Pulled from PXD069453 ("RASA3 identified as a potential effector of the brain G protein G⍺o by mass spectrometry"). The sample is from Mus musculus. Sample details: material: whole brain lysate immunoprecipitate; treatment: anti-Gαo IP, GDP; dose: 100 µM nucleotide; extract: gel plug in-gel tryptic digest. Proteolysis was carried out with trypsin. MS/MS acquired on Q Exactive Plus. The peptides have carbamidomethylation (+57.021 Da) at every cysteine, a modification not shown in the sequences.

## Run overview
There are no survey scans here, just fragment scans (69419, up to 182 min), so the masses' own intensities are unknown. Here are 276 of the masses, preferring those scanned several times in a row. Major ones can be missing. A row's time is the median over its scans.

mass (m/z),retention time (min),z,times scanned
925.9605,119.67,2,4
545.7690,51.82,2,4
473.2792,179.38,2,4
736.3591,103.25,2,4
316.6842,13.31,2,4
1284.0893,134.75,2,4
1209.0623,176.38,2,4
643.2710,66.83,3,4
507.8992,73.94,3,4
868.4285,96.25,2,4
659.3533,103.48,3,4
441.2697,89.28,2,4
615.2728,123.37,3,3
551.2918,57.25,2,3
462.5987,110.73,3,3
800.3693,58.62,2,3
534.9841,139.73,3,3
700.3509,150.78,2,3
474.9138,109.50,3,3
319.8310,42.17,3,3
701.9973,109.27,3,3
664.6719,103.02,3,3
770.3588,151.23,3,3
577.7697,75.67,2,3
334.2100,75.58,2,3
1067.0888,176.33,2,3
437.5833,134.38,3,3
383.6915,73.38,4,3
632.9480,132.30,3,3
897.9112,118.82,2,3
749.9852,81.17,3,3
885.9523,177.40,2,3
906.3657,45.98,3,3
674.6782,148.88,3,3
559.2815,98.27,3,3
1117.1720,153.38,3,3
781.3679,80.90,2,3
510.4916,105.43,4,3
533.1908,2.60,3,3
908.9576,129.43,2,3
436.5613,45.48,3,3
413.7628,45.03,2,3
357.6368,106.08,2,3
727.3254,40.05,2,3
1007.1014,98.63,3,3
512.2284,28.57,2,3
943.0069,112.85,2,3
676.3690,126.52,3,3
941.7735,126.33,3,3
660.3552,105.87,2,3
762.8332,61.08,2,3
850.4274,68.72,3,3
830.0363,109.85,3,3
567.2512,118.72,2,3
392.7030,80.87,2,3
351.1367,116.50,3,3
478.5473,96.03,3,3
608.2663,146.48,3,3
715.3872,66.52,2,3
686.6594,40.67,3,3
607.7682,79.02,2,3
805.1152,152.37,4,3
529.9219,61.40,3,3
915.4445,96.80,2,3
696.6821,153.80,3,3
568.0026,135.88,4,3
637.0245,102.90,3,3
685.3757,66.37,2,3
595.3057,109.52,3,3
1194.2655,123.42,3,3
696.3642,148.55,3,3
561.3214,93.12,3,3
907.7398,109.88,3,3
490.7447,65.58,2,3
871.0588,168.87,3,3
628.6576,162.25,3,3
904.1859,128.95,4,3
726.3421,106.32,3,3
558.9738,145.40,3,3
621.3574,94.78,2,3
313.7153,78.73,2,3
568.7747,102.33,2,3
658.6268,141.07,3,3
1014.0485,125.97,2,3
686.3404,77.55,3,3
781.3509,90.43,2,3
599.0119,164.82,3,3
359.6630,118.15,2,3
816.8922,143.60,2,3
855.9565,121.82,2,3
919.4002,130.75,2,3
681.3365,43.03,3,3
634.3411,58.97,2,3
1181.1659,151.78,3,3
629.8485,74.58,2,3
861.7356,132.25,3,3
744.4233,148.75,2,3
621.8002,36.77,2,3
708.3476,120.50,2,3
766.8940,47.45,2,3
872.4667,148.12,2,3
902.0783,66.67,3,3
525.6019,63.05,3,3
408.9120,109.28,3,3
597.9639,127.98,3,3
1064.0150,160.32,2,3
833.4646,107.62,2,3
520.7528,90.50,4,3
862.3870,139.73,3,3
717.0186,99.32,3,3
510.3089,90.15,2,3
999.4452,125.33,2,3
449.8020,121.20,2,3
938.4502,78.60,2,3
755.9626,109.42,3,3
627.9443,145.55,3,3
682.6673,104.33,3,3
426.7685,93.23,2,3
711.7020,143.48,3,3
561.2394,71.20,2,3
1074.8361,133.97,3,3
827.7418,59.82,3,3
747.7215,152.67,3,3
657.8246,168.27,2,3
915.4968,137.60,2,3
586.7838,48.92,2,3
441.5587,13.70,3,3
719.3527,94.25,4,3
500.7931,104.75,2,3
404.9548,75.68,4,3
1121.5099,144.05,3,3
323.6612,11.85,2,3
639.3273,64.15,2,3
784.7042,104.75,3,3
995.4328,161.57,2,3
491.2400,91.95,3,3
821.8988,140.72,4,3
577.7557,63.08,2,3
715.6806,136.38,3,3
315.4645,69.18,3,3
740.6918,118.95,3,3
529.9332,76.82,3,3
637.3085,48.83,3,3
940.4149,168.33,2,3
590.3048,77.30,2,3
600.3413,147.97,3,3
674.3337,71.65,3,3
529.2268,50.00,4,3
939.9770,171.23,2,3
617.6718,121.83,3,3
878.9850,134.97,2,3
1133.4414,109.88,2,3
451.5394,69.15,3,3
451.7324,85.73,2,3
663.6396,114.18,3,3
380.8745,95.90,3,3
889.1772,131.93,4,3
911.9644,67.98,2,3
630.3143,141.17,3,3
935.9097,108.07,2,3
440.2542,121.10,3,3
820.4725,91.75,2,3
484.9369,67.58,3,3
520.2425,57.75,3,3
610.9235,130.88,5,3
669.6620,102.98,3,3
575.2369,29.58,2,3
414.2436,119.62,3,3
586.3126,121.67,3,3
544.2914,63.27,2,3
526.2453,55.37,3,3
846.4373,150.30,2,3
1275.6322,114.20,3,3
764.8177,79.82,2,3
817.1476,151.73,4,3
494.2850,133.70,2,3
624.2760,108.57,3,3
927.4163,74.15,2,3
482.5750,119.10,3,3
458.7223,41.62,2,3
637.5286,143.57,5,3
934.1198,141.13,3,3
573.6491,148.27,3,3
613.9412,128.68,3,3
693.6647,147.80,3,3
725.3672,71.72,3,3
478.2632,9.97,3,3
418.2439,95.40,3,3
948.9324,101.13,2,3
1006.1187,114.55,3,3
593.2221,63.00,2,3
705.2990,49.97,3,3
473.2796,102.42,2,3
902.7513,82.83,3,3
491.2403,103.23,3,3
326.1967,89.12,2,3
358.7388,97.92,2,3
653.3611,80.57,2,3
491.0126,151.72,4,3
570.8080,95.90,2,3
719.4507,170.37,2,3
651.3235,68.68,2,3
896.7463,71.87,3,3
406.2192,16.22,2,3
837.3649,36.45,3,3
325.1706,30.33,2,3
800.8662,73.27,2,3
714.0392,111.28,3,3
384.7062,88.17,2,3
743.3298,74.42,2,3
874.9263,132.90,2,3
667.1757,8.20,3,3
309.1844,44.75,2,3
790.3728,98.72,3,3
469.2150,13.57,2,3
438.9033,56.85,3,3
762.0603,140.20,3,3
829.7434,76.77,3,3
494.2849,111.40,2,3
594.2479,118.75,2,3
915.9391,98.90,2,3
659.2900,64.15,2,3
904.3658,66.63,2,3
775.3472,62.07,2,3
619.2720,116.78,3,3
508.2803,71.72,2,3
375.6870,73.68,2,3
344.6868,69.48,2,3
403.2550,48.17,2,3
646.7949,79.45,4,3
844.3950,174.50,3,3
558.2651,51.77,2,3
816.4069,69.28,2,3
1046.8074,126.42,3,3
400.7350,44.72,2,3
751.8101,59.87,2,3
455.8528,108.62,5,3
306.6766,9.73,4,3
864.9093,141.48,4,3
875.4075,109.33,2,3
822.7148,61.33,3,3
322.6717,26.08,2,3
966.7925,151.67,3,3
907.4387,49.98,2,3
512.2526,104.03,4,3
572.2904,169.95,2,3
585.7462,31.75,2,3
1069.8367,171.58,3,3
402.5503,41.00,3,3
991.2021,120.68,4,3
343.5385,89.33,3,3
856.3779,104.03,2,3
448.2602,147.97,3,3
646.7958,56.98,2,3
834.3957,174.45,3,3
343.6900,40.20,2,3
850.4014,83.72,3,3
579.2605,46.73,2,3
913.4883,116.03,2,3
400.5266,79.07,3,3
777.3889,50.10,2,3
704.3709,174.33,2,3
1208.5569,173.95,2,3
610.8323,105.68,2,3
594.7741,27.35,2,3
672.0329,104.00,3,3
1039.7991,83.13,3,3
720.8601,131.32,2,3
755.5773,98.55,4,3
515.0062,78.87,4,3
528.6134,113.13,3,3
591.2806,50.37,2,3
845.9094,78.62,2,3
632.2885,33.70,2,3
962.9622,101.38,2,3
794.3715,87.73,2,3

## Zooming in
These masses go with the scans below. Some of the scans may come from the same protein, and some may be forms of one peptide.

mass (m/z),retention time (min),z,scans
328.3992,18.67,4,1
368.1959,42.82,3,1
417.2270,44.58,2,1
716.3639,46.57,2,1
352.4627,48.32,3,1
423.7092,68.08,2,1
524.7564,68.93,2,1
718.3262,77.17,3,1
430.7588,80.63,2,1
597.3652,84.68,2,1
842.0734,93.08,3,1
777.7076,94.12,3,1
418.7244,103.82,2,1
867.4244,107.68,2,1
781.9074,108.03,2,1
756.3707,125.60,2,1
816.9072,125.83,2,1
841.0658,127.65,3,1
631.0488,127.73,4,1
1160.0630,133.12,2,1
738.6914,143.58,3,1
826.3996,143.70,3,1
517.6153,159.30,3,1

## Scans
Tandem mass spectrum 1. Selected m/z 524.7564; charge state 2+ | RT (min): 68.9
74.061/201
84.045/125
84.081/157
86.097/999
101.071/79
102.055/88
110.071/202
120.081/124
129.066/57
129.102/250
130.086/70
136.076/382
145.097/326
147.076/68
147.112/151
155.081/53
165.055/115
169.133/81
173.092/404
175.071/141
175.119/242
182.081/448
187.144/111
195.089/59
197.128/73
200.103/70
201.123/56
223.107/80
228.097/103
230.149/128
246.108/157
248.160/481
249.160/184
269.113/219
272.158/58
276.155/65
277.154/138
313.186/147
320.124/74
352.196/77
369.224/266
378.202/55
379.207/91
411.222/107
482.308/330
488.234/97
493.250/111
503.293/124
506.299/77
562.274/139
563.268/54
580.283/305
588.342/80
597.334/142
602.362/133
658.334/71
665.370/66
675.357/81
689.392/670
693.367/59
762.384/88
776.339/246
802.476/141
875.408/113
Leading candidate: HGLANSISSY
How sure: very high
Other contenders: none
Matched peaks:
y1	182.081
y2	269.113
b2	195.089
b4	379.207
b5	493.250
b6	580.283
b7	693.367
b6-H2O	562.274
b7-H2O	675.357
b8-H2O	762.384
a7	665.370
imm(L/I)	86.097
imm(H)	110.071
imm(Y)	136.076

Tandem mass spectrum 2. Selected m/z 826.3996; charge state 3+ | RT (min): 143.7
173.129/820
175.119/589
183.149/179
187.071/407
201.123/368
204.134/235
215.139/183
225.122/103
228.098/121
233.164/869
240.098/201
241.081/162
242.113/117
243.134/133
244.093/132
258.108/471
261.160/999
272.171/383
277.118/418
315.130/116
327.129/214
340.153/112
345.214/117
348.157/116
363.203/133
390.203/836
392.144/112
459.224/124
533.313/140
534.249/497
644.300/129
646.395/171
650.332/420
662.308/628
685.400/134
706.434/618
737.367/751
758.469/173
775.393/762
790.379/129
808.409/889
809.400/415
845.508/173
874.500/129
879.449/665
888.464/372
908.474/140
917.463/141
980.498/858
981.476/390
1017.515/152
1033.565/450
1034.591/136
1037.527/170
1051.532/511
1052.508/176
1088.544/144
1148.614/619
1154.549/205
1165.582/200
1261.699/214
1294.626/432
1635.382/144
Leading candidate: no confident match

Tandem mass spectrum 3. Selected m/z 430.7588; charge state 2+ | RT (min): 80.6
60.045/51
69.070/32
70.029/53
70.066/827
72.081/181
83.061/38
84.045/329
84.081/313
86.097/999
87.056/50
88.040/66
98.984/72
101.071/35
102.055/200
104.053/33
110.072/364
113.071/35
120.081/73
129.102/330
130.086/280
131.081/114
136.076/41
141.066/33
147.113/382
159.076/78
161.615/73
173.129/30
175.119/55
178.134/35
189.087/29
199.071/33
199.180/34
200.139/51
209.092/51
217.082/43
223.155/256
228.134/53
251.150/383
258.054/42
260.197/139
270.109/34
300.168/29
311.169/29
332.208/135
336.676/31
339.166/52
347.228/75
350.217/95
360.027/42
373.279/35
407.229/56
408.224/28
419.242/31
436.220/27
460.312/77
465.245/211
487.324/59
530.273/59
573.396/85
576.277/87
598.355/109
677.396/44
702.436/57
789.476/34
Leading candidate: ASEILSLK
How sure: very high
Other contenders: none
Matched peaks:
y1	147.113
y2	260.197
y3	347.228
y4	460.312
y5	573.396
y6	702.436
y7	789.476
b2	159.076
y1-H2O	129.102
y1-NH3	130.086
b2-H2O	141.066
b3-H2O	270.109
a2	131.081
imm(S)	60.045
imm(E-H2O)	84.045
imm(K-NH3)	84.081
imm(L/I)	86.097
imm(E)	102.055

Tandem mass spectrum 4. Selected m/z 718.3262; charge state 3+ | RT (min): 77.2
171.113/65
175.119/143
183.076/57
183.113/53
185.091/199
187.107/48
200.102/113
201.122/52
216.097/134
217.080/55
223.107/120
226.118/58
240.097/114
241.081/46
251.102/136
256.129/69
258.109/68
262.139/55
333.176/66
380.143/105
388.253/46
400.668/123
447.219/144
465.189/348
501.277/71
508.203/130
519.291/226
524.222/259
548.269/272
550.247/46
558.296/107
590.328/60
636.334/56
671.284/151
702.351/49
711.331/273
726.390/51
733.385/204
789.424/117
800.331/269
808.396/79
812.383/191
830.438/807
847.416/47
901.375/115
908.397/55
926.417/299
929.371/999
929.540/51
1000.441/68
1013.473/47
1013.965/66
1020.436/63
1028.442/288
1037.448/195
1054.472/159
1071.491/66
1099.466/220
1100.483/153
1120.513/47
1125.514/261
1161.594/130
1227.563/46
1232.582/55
Leading candidate: RHDDFEEVAQNTYTNADK
How sure: high
Other contenders: none
Matched peaks:
y2	262.139
y3	333.176
y4	447.219
y5	548.269
y6	711.331
y7	812.383
y8	926.417
y9	1054.472
y10	1125.514
b4	524.222
b5	671.284
b6	800.331
b6++	400.668
b7	929.371
b7++	465.189
b8	1028.442
b9	1099.466
b9++	550.247
y8-H2O	908.397
y9-NH3	1037.448
a7	901.375
a8	1000.441
internal-VA	171.113
internal-AQ	200.102
internal-NT	216.097

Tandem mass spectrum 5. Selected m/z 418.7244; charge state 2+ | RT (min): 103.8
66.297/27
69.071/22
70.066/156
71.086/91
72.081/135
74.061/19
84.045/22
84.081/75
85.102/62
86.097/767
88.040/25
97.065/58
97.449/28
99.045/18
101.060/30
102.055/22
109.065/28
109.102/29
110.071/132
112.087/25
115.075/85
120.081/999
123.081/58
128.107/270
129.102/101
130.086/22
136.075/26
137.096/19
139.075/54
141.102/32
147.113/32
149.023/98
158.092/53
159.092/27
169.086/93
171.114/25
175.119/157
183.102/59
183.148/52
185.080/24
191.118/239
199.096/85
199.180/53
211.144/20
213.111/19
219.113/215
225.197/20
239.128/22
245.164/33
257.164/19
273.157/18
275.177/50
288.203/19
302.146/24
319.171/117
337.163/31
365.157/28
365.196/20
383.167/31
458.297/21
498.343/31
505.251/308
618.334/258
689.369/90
Leading candidate: FALWSGR
How sure: very high
Other contenders: none
Matched peaks:
y1	175.119
y3	319.171
y4	505.251
y5	618.334
y6	689.369
b2	219.113
y1-NH3	158.092
y3-NH3	302.146
a2	191.118
imm(L/I)	86.097
imm(R-NH3)	112.087
imm(F)	120.081
imm(W)	159.092

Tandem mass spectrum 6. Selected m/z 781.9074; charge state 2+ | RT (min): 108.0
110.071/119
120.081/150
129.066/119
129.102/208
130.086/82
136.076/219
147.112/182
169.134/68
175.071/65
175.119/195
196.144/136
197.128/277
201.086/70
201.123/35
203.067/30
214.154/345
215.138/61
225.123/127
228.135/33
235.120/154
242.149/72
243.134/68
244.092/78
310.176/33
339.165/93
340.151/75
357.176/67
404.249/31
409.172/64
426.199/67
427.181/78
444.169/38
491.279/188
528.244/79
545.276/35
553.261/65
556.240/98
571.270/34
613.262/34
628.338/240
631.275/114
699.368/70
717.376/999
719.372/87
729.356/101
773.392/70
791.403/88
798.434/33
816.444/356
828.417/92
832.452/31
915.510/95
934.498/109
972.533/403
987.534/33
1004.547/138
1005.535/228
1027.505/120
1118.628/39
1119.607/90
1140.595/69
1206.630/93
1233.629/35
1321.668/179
Leading candidate: QIDSFGVVPESGSLK
How sure: very high
Other contenders: none
Matched peaks:
y1	147.112
y4	404.249
y5	491.279
y7	717.376
y8	816.444
y9	915.510
y10	972.533
y11	1119.607
y12	1206.630
y13	1321.668
b2	242.149
b3	357.176
y1-H2O	129.102
y1-NH3	130.086
y7-H2O	699.368
y8-H2O	798.434
b2-NH3	225.123
b3-H2O	339.165
b3-NH3	340.151
b4-H2O	426.199
b4-NH3	427.181
b6-NH3	631.275
b7-H2O	729.356
b8-H2O	828.417
a2	214.154
parent-NH3++	773.392
internal-VP-CO	169.134
internal-DS-CO	175.071
internal-VP	197.128
internal-SL	201.123
internal-DS	203.067
internal-PESGSL	571.270
imm(F)	120.081

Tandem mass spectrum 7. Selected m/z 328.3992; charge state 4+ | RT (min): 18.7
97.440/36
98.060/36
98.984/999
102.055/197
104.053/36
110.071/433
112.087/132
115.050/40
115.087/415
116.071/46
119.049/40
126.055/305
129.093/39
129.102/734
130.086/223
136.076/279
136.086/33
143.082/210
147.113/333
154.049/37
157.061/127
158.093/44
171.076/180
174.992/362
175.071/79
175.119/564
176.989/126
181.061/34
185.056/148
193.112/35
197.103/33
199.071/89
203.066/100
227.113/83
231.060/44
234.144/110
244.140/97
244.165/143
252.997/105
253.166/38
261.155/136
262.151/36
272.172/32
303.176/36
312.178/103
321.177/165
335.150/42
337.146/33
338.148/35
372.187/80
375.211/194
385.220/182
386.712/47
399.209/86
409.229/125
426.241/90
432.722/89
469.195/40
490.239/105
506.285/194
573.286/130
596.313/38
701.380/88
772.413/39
Leading candidate: ESDDDSRPPHR
How sure: very high
Other contenders: none
Matched peaks:
y1	175.119
y2	312.178
y3	409.229
y4	506.285
y6++	375.211
y7++	432.722
y8++	490.239
y1-NH3	158.093
b2-H2O	199.071
a1	102.055
imm(H)	110.071
imm(R-NH3)	112.087

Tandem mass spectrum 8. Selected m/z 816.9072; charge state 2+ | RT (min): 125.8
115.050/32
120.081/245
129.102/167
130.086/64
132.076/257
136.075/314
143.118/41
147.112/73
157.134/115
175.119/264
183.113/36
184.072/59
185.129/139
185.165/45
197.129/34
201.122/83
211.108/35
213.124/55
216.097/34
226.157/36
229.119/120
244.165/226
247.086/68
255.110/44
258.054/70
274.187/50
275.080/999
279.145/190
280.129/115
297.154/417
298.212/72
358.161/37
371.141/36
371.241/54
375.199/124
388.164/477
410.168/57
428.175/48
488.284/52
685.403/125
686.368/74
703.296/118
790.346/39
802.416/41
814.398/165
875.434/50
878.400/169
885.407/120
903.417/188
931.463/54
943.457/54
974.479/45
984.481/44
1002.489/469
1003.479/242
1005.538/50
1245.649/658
Leading candidate: NCIPGSADFQSLVPK
How sure: high
Other contenders: none
Matched peaks:
y1	147.112
y2	244.165
y12	1245.649
b2	275.080
b3	388.164
y1-H2O	129.102
y1-NH3	130.086
y2-H2O	226.157
b2-NH3	258.054
b3-NH3	371.141
a2	247.086
internal-GSA	216.097
internal-PGSAD	428.175
imm(F)	120.081

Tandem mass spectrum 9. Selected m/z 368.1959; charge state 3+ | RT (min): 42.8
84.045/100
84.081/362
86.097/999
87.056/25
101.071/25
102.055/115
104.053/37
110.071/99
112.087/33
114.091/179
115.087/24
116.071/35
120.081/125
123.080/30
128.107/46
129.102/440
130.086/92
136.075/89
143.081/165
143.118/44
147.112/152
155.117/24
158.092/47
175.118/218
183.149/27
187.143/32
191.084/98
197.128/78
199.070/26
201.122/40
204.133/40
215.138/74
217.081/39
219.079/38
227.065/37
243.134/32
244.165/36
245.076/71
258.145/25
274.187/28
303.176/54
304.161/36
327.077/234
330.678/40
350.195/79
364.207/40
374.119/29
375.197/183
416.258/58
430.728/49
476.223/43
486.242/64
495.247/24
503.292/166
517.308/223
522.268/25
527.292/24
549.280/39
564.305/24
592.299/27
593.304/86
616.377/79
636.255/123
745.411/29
Leading candidate: IEDELKAER
How sure: very high
Other contenders: none
Matched peaks:
y1	175.118
y2	304.161
y3	375.197
y4	503.292
y5	616.377
y6	745.411
y7++	430.728
y8++	495.247
b2	243.134
y1-NH3	158.092
y6-H2O++	364.207
y8-H2O++	486.242
a2	215.138
internal-EDE	374.119
imm(E-H2O)	84.045
imm(K-NH3)	84.081
imm(L/I)	86.097
imm(E)	102.055
imm(R-NH3)	112.087

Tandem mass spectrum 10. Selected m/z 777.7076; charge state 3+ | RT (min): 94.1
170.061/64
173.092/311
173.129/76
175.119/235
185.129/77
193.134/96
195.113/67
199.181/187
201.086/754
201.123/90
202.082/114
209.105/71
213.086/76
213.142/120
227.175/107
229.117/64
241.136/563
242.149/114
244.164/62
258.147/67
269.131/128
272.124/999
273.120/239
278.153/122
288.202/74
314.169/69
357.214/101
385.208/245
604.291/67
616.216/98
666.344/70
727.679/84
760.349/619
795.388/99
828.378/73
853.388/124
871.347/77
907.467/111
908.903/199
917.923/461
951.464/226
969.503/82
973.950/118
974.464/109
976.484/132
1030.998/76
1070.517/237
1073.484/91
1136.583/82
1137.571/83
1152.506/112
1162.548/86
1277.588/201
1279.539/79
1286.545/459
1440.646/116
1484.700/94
Leading candidate: AEALLQAGHYDADAIRECAEK
How sure: high
Other contenders: none
Matched peaks:
y8	976.484
y10	1162.548
y11	1277.588
y12	1440.646
y15++	853.388
y17++	973.950
b2	201.086
b3	272.124
b4	385.208
y2-H2O	258.147
y9-H2O	1073.484
y16-NH3++	908.903
a2	173.092
a4	357.214
internal-EAL	314.169

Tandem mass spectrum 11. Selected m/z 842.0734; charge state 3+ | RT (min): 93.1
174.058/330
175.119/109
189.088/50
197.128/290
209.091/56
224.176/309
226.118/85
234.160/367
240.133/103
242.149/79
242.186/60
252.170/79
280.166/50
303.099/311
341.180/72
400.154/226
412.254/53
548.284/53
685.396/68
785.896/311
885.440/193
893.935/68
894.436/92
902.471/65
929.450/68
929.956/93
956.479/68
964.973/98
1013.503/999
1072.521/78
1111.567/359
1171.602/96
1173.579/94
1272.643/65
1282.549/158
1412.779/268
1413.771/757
Leading candidate: [Acetyl]-MEPVPAATDGGERPATPSGLSASQR
How sure: very high
Other contenders: none
Matched peaks:
y1	175.119
y5	548.284
y9	902.471
y12	1171.602
y16++	785.896
y18++	893.935
y19++	929.450
y20++	964.973
y21++	1013.503
y23++	1111.567
b1	174.058
b2	303.099
b3	400.154
y9-NH3	885.440
internal-PV	197.128
internal-PAA	240.133
internal-PAAT	341.180
y18++ isotope	894.436
y19++ isotope	929.956

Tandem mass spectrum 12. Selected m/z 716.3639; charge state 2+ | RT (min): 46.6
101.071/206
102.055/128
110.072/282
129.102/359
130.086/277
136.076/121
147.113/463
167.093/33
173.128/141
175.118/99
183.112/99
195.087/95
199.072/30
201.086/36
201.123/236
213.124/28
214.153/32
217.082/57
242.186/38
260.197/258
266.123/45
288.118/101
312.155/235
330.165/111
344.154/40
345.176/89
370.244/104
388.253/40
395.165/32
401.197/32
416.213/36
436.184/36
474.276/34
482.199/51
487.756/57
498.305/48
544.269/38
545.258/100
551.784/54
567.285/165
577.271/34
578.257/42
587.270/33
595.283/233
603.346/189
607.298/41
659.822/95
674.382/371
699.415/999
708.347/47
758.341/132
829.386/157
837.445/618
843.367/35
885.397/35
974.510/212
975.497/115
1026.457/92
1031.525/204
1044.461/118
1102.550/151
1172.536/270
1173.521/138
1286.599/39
Leading candidate: LSEAGHYASQQIK
How sure: very high
Other contenders: none
Matched peaks:
y1	147.113
y2	260.197
y3	388.253
y5	603.346
y6	674.382
y7	837.445
y8	974.510
y8++	487.756
y9	1031.525
y10++	551.784
y12++	659.822
b2	201.123
b3	330.165
b4	401.197
b6	595.283
b7	758.341
b8	829.386
b11	1172.536
y1-H2O	129.102
y1-NH3	130.086
y2-H2O	242.186
y3-H2O	370.244
y4-H2O	498.305
y11-H2O++	607.298
b2-H2O	183.112
b3-H2O	312.155
b6-H2O	577.271
b10-H2O	1026.457
b11-NH3++	578.257
a2	173.128
a6	567.285
internal-GH-CO	167.093
internal-GH	195.087
internal-SE-H2O	199.072
internal-EA	201.086
internal-SE	217.082
internal-AGH	266.123
internal-SEA	288.118
internal-SQQ	344.154
internal-EAGH	395.165
imm(Q)	101.071
imm(E)	102.055
imm(H)	110.072
imm(Y)	136.076

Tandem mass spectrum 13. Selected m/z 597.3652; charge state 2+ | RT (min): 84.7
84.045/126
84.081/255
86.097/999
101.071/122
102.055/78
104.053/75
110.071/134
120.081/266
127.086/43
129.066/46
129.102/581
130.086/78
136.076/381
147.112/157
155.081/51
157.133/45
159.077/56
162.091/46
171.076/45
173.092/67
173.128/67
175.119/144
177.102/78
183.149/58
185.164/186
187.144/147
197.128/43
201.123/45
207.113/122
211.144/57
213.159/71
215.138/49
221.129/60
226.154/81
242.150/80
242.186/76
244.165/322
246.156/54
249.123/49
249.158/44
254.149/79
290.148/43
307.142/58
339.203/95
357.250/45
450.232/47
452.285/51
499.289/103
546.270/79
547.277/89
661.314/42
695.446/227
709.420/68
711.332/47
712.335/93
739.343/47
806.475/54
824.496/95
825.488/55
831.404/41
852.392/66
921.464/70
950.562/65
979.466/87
Leading candidate: GALKEPIQLPK
How sure: very high
Other contenders: none
Matched peaks:
y1	147.112
y2	244.165
y3	357.250
y6	695.446
y7	824.496
b2	129.066
b3	242.150
b5	499.289
b7	709.420
b9	950.562
y1-H2O	129.102
y1-NH3	130.086
y2-H2O	226.154
y7-H2O	806.475
a2	101.071
internal-PIQ	339.203
internal-PIQL	452.285
imm(E-H2O)	84.045
imm(K-NH3)	84.081
imm(L/I)	86.097
imm(E)	102.055

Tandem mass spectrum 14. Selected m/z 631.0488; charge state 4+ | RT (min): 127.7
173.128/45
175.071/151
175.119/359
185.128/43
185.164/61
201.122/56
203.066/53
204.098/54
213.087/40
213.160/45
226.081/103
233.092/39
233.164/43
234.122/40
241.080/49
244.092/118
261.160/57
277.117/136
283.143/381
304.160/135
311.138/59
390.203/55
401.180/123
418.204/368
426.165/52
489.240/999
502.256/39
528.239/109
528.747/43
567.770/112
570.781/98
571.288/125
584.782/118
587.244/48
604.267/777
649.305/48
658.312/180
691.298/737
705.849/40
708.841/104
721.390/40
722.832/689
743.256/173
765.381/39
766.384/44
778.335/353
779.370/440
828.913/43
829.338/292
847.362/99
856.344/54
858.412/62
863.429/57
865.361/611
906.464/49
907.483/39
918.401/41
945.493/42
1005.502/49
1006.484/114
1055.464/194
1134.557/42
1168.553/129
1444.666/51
Leading candidate: FYDQLNHHIFELVSSSDANER
How sure: very high
Other contenders: none
Matched peaks:
y1	175.119
y2	304.160
y3	418.204
y4	489.240
y5	604.267
y6	691.298
y7	778.335
y8	865.361
b2	311.138
b3	426.165
b7	918.401
b8	1055.464
b8++	528.239
b9	1168.553
b9++	584.782
b10++	658.312
b11	1444.666
b11++	722.832
b12++	779.370
b13++	828.913
y3-NH3	401.180
y5-NH3	587.244
y8-H2O	847.362
b5-H2O	649.305
b14-H2O++	863.429
a2	283.143
internal-SS	175.071
internal-LV-CO	185.164
internal-SD	203.066
internal-LV	213.160
internal-IF-CO	233.164
internal-DQ	244.092
internal-IF	261.160
internal-FE	277.117
internal-IFE	390.203

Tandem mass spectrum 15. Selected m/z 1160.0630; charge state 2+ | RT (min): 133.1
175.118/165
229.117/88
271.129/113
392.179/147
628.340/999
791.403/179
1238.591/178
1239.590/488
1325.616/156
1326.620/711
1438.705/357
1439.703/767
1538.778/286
Leading candidate: no reliable match

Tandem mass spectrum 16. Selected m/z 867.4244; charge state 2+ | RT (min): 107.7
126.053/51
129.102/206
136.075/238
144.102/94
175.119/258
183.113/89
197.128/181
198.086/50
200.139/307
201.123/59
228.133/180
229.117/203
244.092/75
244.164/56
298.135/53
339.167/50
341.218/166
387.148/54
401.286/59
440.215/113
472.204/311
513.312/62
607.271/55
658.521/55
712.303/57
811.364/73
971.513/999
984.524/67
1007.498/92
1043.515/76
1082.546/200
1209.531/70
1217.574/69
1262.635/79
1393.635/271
Leading candidate: NLLPSSDPVVMEM[Oxidation]ASK
How sure: low
Other contenders: NLLPSSDPVVM[Oxidation]EMASK (very low)
Matched peaks, assuming the first:
y6	712.303
y7	811.364
y9	1007.498
y11	1209.531
y13	1393.635
b2	228.133
b3	341.218
y1-H2O	129.102
a2	200.139
internal-PSSD	387.148

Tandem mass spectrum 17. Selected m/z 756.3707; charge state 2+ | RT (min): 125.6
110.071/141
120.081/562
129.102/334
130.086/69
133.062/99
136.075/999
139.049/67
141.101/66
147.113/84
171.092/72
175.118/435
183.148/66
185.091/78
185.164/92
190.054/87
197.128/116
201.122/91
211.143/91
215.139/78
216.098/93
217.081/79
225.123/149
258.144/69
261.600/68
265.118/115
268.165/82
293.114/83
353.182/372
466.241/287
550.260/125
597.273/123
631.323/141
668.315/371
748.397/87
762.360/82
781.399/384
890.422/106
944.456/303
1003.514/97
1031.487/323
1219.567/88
Leading candidate: [Gln->pyro-Glu]-QLQQSYLAMYQR
How sure: very high
Other contenders: none
Matched peaks:
y1	175.118
y3	466.241
y4	597.273
y5	668.315
y6	781.399
y7	944.456
y8	1031.487
b2	225.123
b3	353.182
b5-H2O	550.260
a2	197.128
internal-QS	216.098
imm(Y)	136.075

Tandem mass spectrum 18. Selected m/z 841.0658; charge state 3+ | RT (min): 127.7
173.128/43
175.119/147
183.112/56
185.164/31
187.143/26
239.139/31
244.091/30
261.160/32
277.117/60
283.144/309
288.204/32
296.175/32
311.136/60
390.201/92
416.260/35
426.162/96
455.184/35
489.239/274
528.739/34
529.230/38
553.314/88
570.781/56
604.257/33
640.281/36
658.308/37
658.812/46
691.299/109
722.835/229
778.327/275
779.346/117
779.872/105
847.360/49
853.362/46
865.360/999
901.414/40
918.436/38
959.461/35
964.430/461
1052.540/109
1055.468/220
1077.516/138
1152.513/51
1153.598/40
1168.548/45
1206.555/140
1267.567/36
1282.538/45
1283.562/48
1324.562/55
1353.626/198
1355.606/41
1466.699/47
Same neutral mass as scan 14, in a different charge state and at about the same time. The peaks in common include that scan's b10++, b11++, y1, y4, y5, y6, y7 and y8.
Leading candidate: FYDQLNHHIFELVSSSDANER
How sure: very high
Other contenders: none
Matched peaks:
y1	175.119
y4	489.239
y5	604.257
y6	691.299
y7	778.327
y8	865.360
y9	964.430
y10	1077.516
y11	1206.555
y12	1353.626
y13	1466.699
b2	311.136
b3	426.162
b8	1055.468
b9	1168.548
b10++	658.308
b11++	722.835
b16++	959.461
y8-H2O	847.360
a2	283.144
internal-DQ	244.091
internal-IF	261.160
internal-FE	277.117
internal-IFE	390.201
b10++ isotope	658.812

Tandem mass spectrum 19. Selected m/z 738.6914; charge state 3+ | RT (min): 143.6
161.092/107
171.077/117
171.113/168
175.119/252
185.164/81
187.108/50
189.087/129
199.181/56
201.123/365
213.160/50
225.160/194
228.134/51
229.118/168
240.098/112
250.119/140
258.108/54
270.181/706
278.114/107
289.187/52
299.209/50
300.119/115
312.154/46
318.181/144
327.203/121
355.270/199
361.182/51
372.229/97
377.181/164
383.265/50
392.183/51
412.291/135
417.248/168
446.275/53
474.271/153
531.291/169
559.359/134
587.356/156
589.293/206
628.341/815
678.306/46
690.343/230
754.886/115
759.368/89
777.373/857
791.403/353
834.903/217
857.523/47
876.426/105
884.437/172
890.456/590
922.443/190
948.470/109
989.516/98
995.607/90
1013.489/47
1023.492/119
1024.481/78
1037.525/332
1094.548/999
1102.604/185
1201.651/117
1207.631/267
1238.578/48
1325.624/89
Leading candidate: TSEQVCSVLESLEQEYRR at M+1
How sure: high
Other contenders: none
Matched peaks:
y1	175.119
y12++	754.886
y13++	834.903
y14++	884.437
y15++	948.470
b2	189.087
b2-H2O	171.077
b3-H2O	300.119
a2	161.092

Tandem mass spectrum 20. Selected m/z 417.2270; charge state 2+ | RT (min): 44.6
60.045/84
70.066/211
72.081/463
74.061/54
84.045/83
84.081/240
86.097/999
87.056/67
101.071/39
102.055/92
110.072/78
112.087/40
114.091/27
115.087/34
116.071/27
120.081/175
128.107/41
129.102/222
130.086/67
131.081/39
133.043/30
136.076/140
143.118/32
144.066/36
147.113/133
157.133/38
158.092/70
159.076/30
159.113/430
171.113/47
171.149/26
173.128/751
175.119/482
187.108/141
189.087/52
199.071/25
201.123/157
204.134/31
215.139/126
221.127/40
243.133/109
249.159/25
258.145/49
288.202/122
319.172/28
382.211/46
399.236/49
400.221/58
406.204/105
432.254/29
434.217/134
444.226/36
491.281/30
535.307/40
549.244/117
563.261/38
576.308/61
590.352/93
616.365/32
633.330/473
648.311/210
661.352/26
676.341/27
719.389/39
Leading candidate: SLGGLSGSR
How sure: very high
Other contenders: none
Matched peaks:
y1	175.119
y3	319.172
y4	406.204
y6	576.308
y7	633.330
b2	201.123
b3	258.145
y1-NH3	158.092
a1	60.045
a2	173.128
internal-LG-CO	143.118
internal-LG	171.113
imm(L/I)	86.097
imm(R-NH3)	112.087

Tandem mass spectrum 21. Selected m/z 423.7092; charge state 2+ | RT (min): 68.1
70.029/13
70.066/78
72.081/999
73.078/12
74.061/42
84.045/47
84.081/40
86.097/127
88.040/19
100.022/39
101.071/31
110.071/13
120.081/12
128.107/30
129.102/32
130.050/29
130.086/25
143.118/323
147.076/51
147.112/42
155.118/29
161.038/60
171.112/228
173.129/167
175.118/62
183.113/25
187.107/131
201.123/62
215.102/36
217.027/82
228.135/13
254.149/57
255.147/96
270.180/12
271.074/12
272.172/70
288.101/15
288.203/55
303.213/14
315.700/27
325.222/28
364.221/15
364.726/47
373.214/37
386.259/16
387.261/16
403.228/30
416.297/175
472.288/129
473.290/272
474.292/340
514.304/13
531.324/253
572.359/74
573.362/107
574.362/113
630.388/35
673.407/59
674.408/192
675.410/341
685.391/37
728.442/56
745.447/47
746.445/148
Leading candidate: no reliable match

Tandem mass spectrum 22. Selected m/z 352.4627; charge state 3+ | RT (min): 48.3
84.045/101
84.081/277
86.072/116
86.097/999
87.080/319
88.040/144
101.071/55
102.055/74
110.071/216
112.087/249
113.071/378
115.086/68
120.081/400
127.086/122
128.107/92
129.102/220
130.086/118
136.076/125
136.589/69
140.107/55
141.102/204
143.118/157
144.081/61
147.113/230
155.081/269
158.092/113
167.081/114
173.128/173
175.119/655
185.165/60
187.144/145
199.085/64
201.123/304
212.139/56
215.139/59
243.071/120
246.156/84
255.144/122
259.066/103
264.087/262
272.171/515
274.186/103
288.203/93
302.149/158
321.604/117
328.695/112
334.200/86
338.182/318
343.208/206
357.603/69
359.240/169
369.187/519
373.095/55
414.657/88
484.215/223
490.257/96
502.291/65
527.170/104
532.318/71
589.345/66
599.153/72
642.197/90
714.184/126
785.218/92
Leading candidate: unknown

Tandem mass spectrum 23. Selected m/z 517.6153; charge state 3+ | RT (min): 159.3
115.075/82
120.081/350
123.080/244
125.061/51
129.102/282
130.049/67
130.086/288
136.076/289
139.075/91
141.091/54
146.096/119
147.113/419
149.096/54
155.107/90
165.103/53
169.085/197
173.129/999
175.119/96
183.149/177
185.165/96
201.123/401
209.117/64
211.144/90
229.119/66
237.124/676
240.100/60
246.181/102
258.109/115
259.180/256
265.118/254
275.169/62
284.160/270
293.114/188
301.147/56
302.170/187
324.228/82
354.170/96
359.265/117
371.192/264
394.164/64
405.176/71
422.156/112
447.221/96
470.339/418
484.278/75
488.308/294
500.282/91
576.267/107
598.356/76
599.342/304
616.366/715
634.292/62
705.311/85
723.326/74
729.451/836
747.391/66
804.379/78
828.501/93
Leading candidate: SLTYEEVLQELVK
How sure: very high
Other contenders: none
Matched peaks:
y1	147.113
y2	246.181
y3	359.265
y4	488.308
y5	616.366
y6	729.451
b2	201.123
b3	302.170
b6	723.326
y1-H2O	129.102
y1-NH3	130.086
y5-H2O	598.356
y5-NH3	599.342
b3-H2O	284.160
b4-H2O	447.221
b5-H2O	576.267
b6-H2O	705.311
b7-H2O	804.379
a2	173.129
internal-EV	229.119
internal-TY-CO	237.124
internal-QE-H2O	240.100
internal-QE	258.109
internal-TY	265.118
internal-YE	293.114
internal-LQE	371.192
internal-YEE	422.156
internal-LQEL	484.278
imm(Y)	136.076

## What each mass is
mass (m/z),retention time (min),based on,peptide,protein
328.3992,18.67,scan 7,ESDDDSRPPHR,Mtcl3
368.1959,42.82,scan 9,IEDELKAER,Lrrfip2
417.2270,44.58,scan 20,SLGGLSGSR,Rundc3b
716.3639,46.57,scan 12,LSEAGHYASQQIK,Kalrn
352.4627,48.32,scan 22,no label,-
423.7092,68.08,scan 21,no label,-
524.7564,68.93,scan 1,HGLANSISSY,Kalrn (or a close relative)
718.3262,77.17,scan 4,RHDDFEEVAQNTYTNADK,Kalrn
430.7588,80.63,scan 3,ASEILSLK,Lzts1
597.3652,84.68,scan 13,GALKEPIQLPK,Kalrn
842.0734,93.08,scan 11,[Acetyl]-MEPVPAATDGGERPATPSGLSASQR,Camlg
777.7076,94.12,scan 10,AEALLQAGHYDADAIRECAEK,Kalrn
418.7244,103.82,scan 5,FALWSGR,Kalrn
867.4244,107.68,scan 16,NLLPSSDPVVMEM[Oxidation]ASK (site uncertain),Mtor
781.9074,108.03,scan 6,QIDSFGVVPESGSLK,Rab11fip2
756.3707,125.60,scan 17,[Gln->pyro-Glu]-QLQQSYLAMYQR,Lzts1
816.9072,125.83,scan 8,NCIPGSADFQSLVPK,Kalrn
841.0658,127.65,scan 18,FYDQLNHHIFELVSSSDANER,Mtor
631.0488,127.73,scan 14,FYDQLNHHIFELVSSSDANER,Mtor
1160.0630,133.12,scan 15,no label,-
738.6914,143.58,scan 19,TSEQVCSVLESLEQEYRR at M+1,Kalrn
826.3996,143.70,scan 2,no label,-
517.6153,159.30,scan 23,SLTYEEVLQELVK,Rab11fip2

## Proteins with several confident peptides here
- Scans 1, 4, 5, 8, 10, 12, 13 and 19: 8 peptides of Kalirin (Kalrn, A2CG49). These scans cover residues 248-262, 360-372, 561-578, 936-956, 984-1001, 1374-1383, 1517-1523 and 1561-1571 of its 2964 residues. 1 of the peptides could also come from a close relative.
- Scans 3 and 17: 2 peptides of Leucine zipper putative tumor suppressor 1 (Lzts1, P60853). These scans cover residues 407-414 and 548-559 of its 599 residues.
- Scans 6 and 23: 2 peptides of Rab11 family-interacting protein 2 (Rab11fip2, G3XA57). These scans cover residues 255-269 and 450-462 of its 512 residues.
- Scans 14, 16 and 18: 2 peptides of Serine/threonine-protein kinase mTOR (Mtor, Q9JLN9). These scans cover residues 63-83 and 113-128 of its 2549 residues.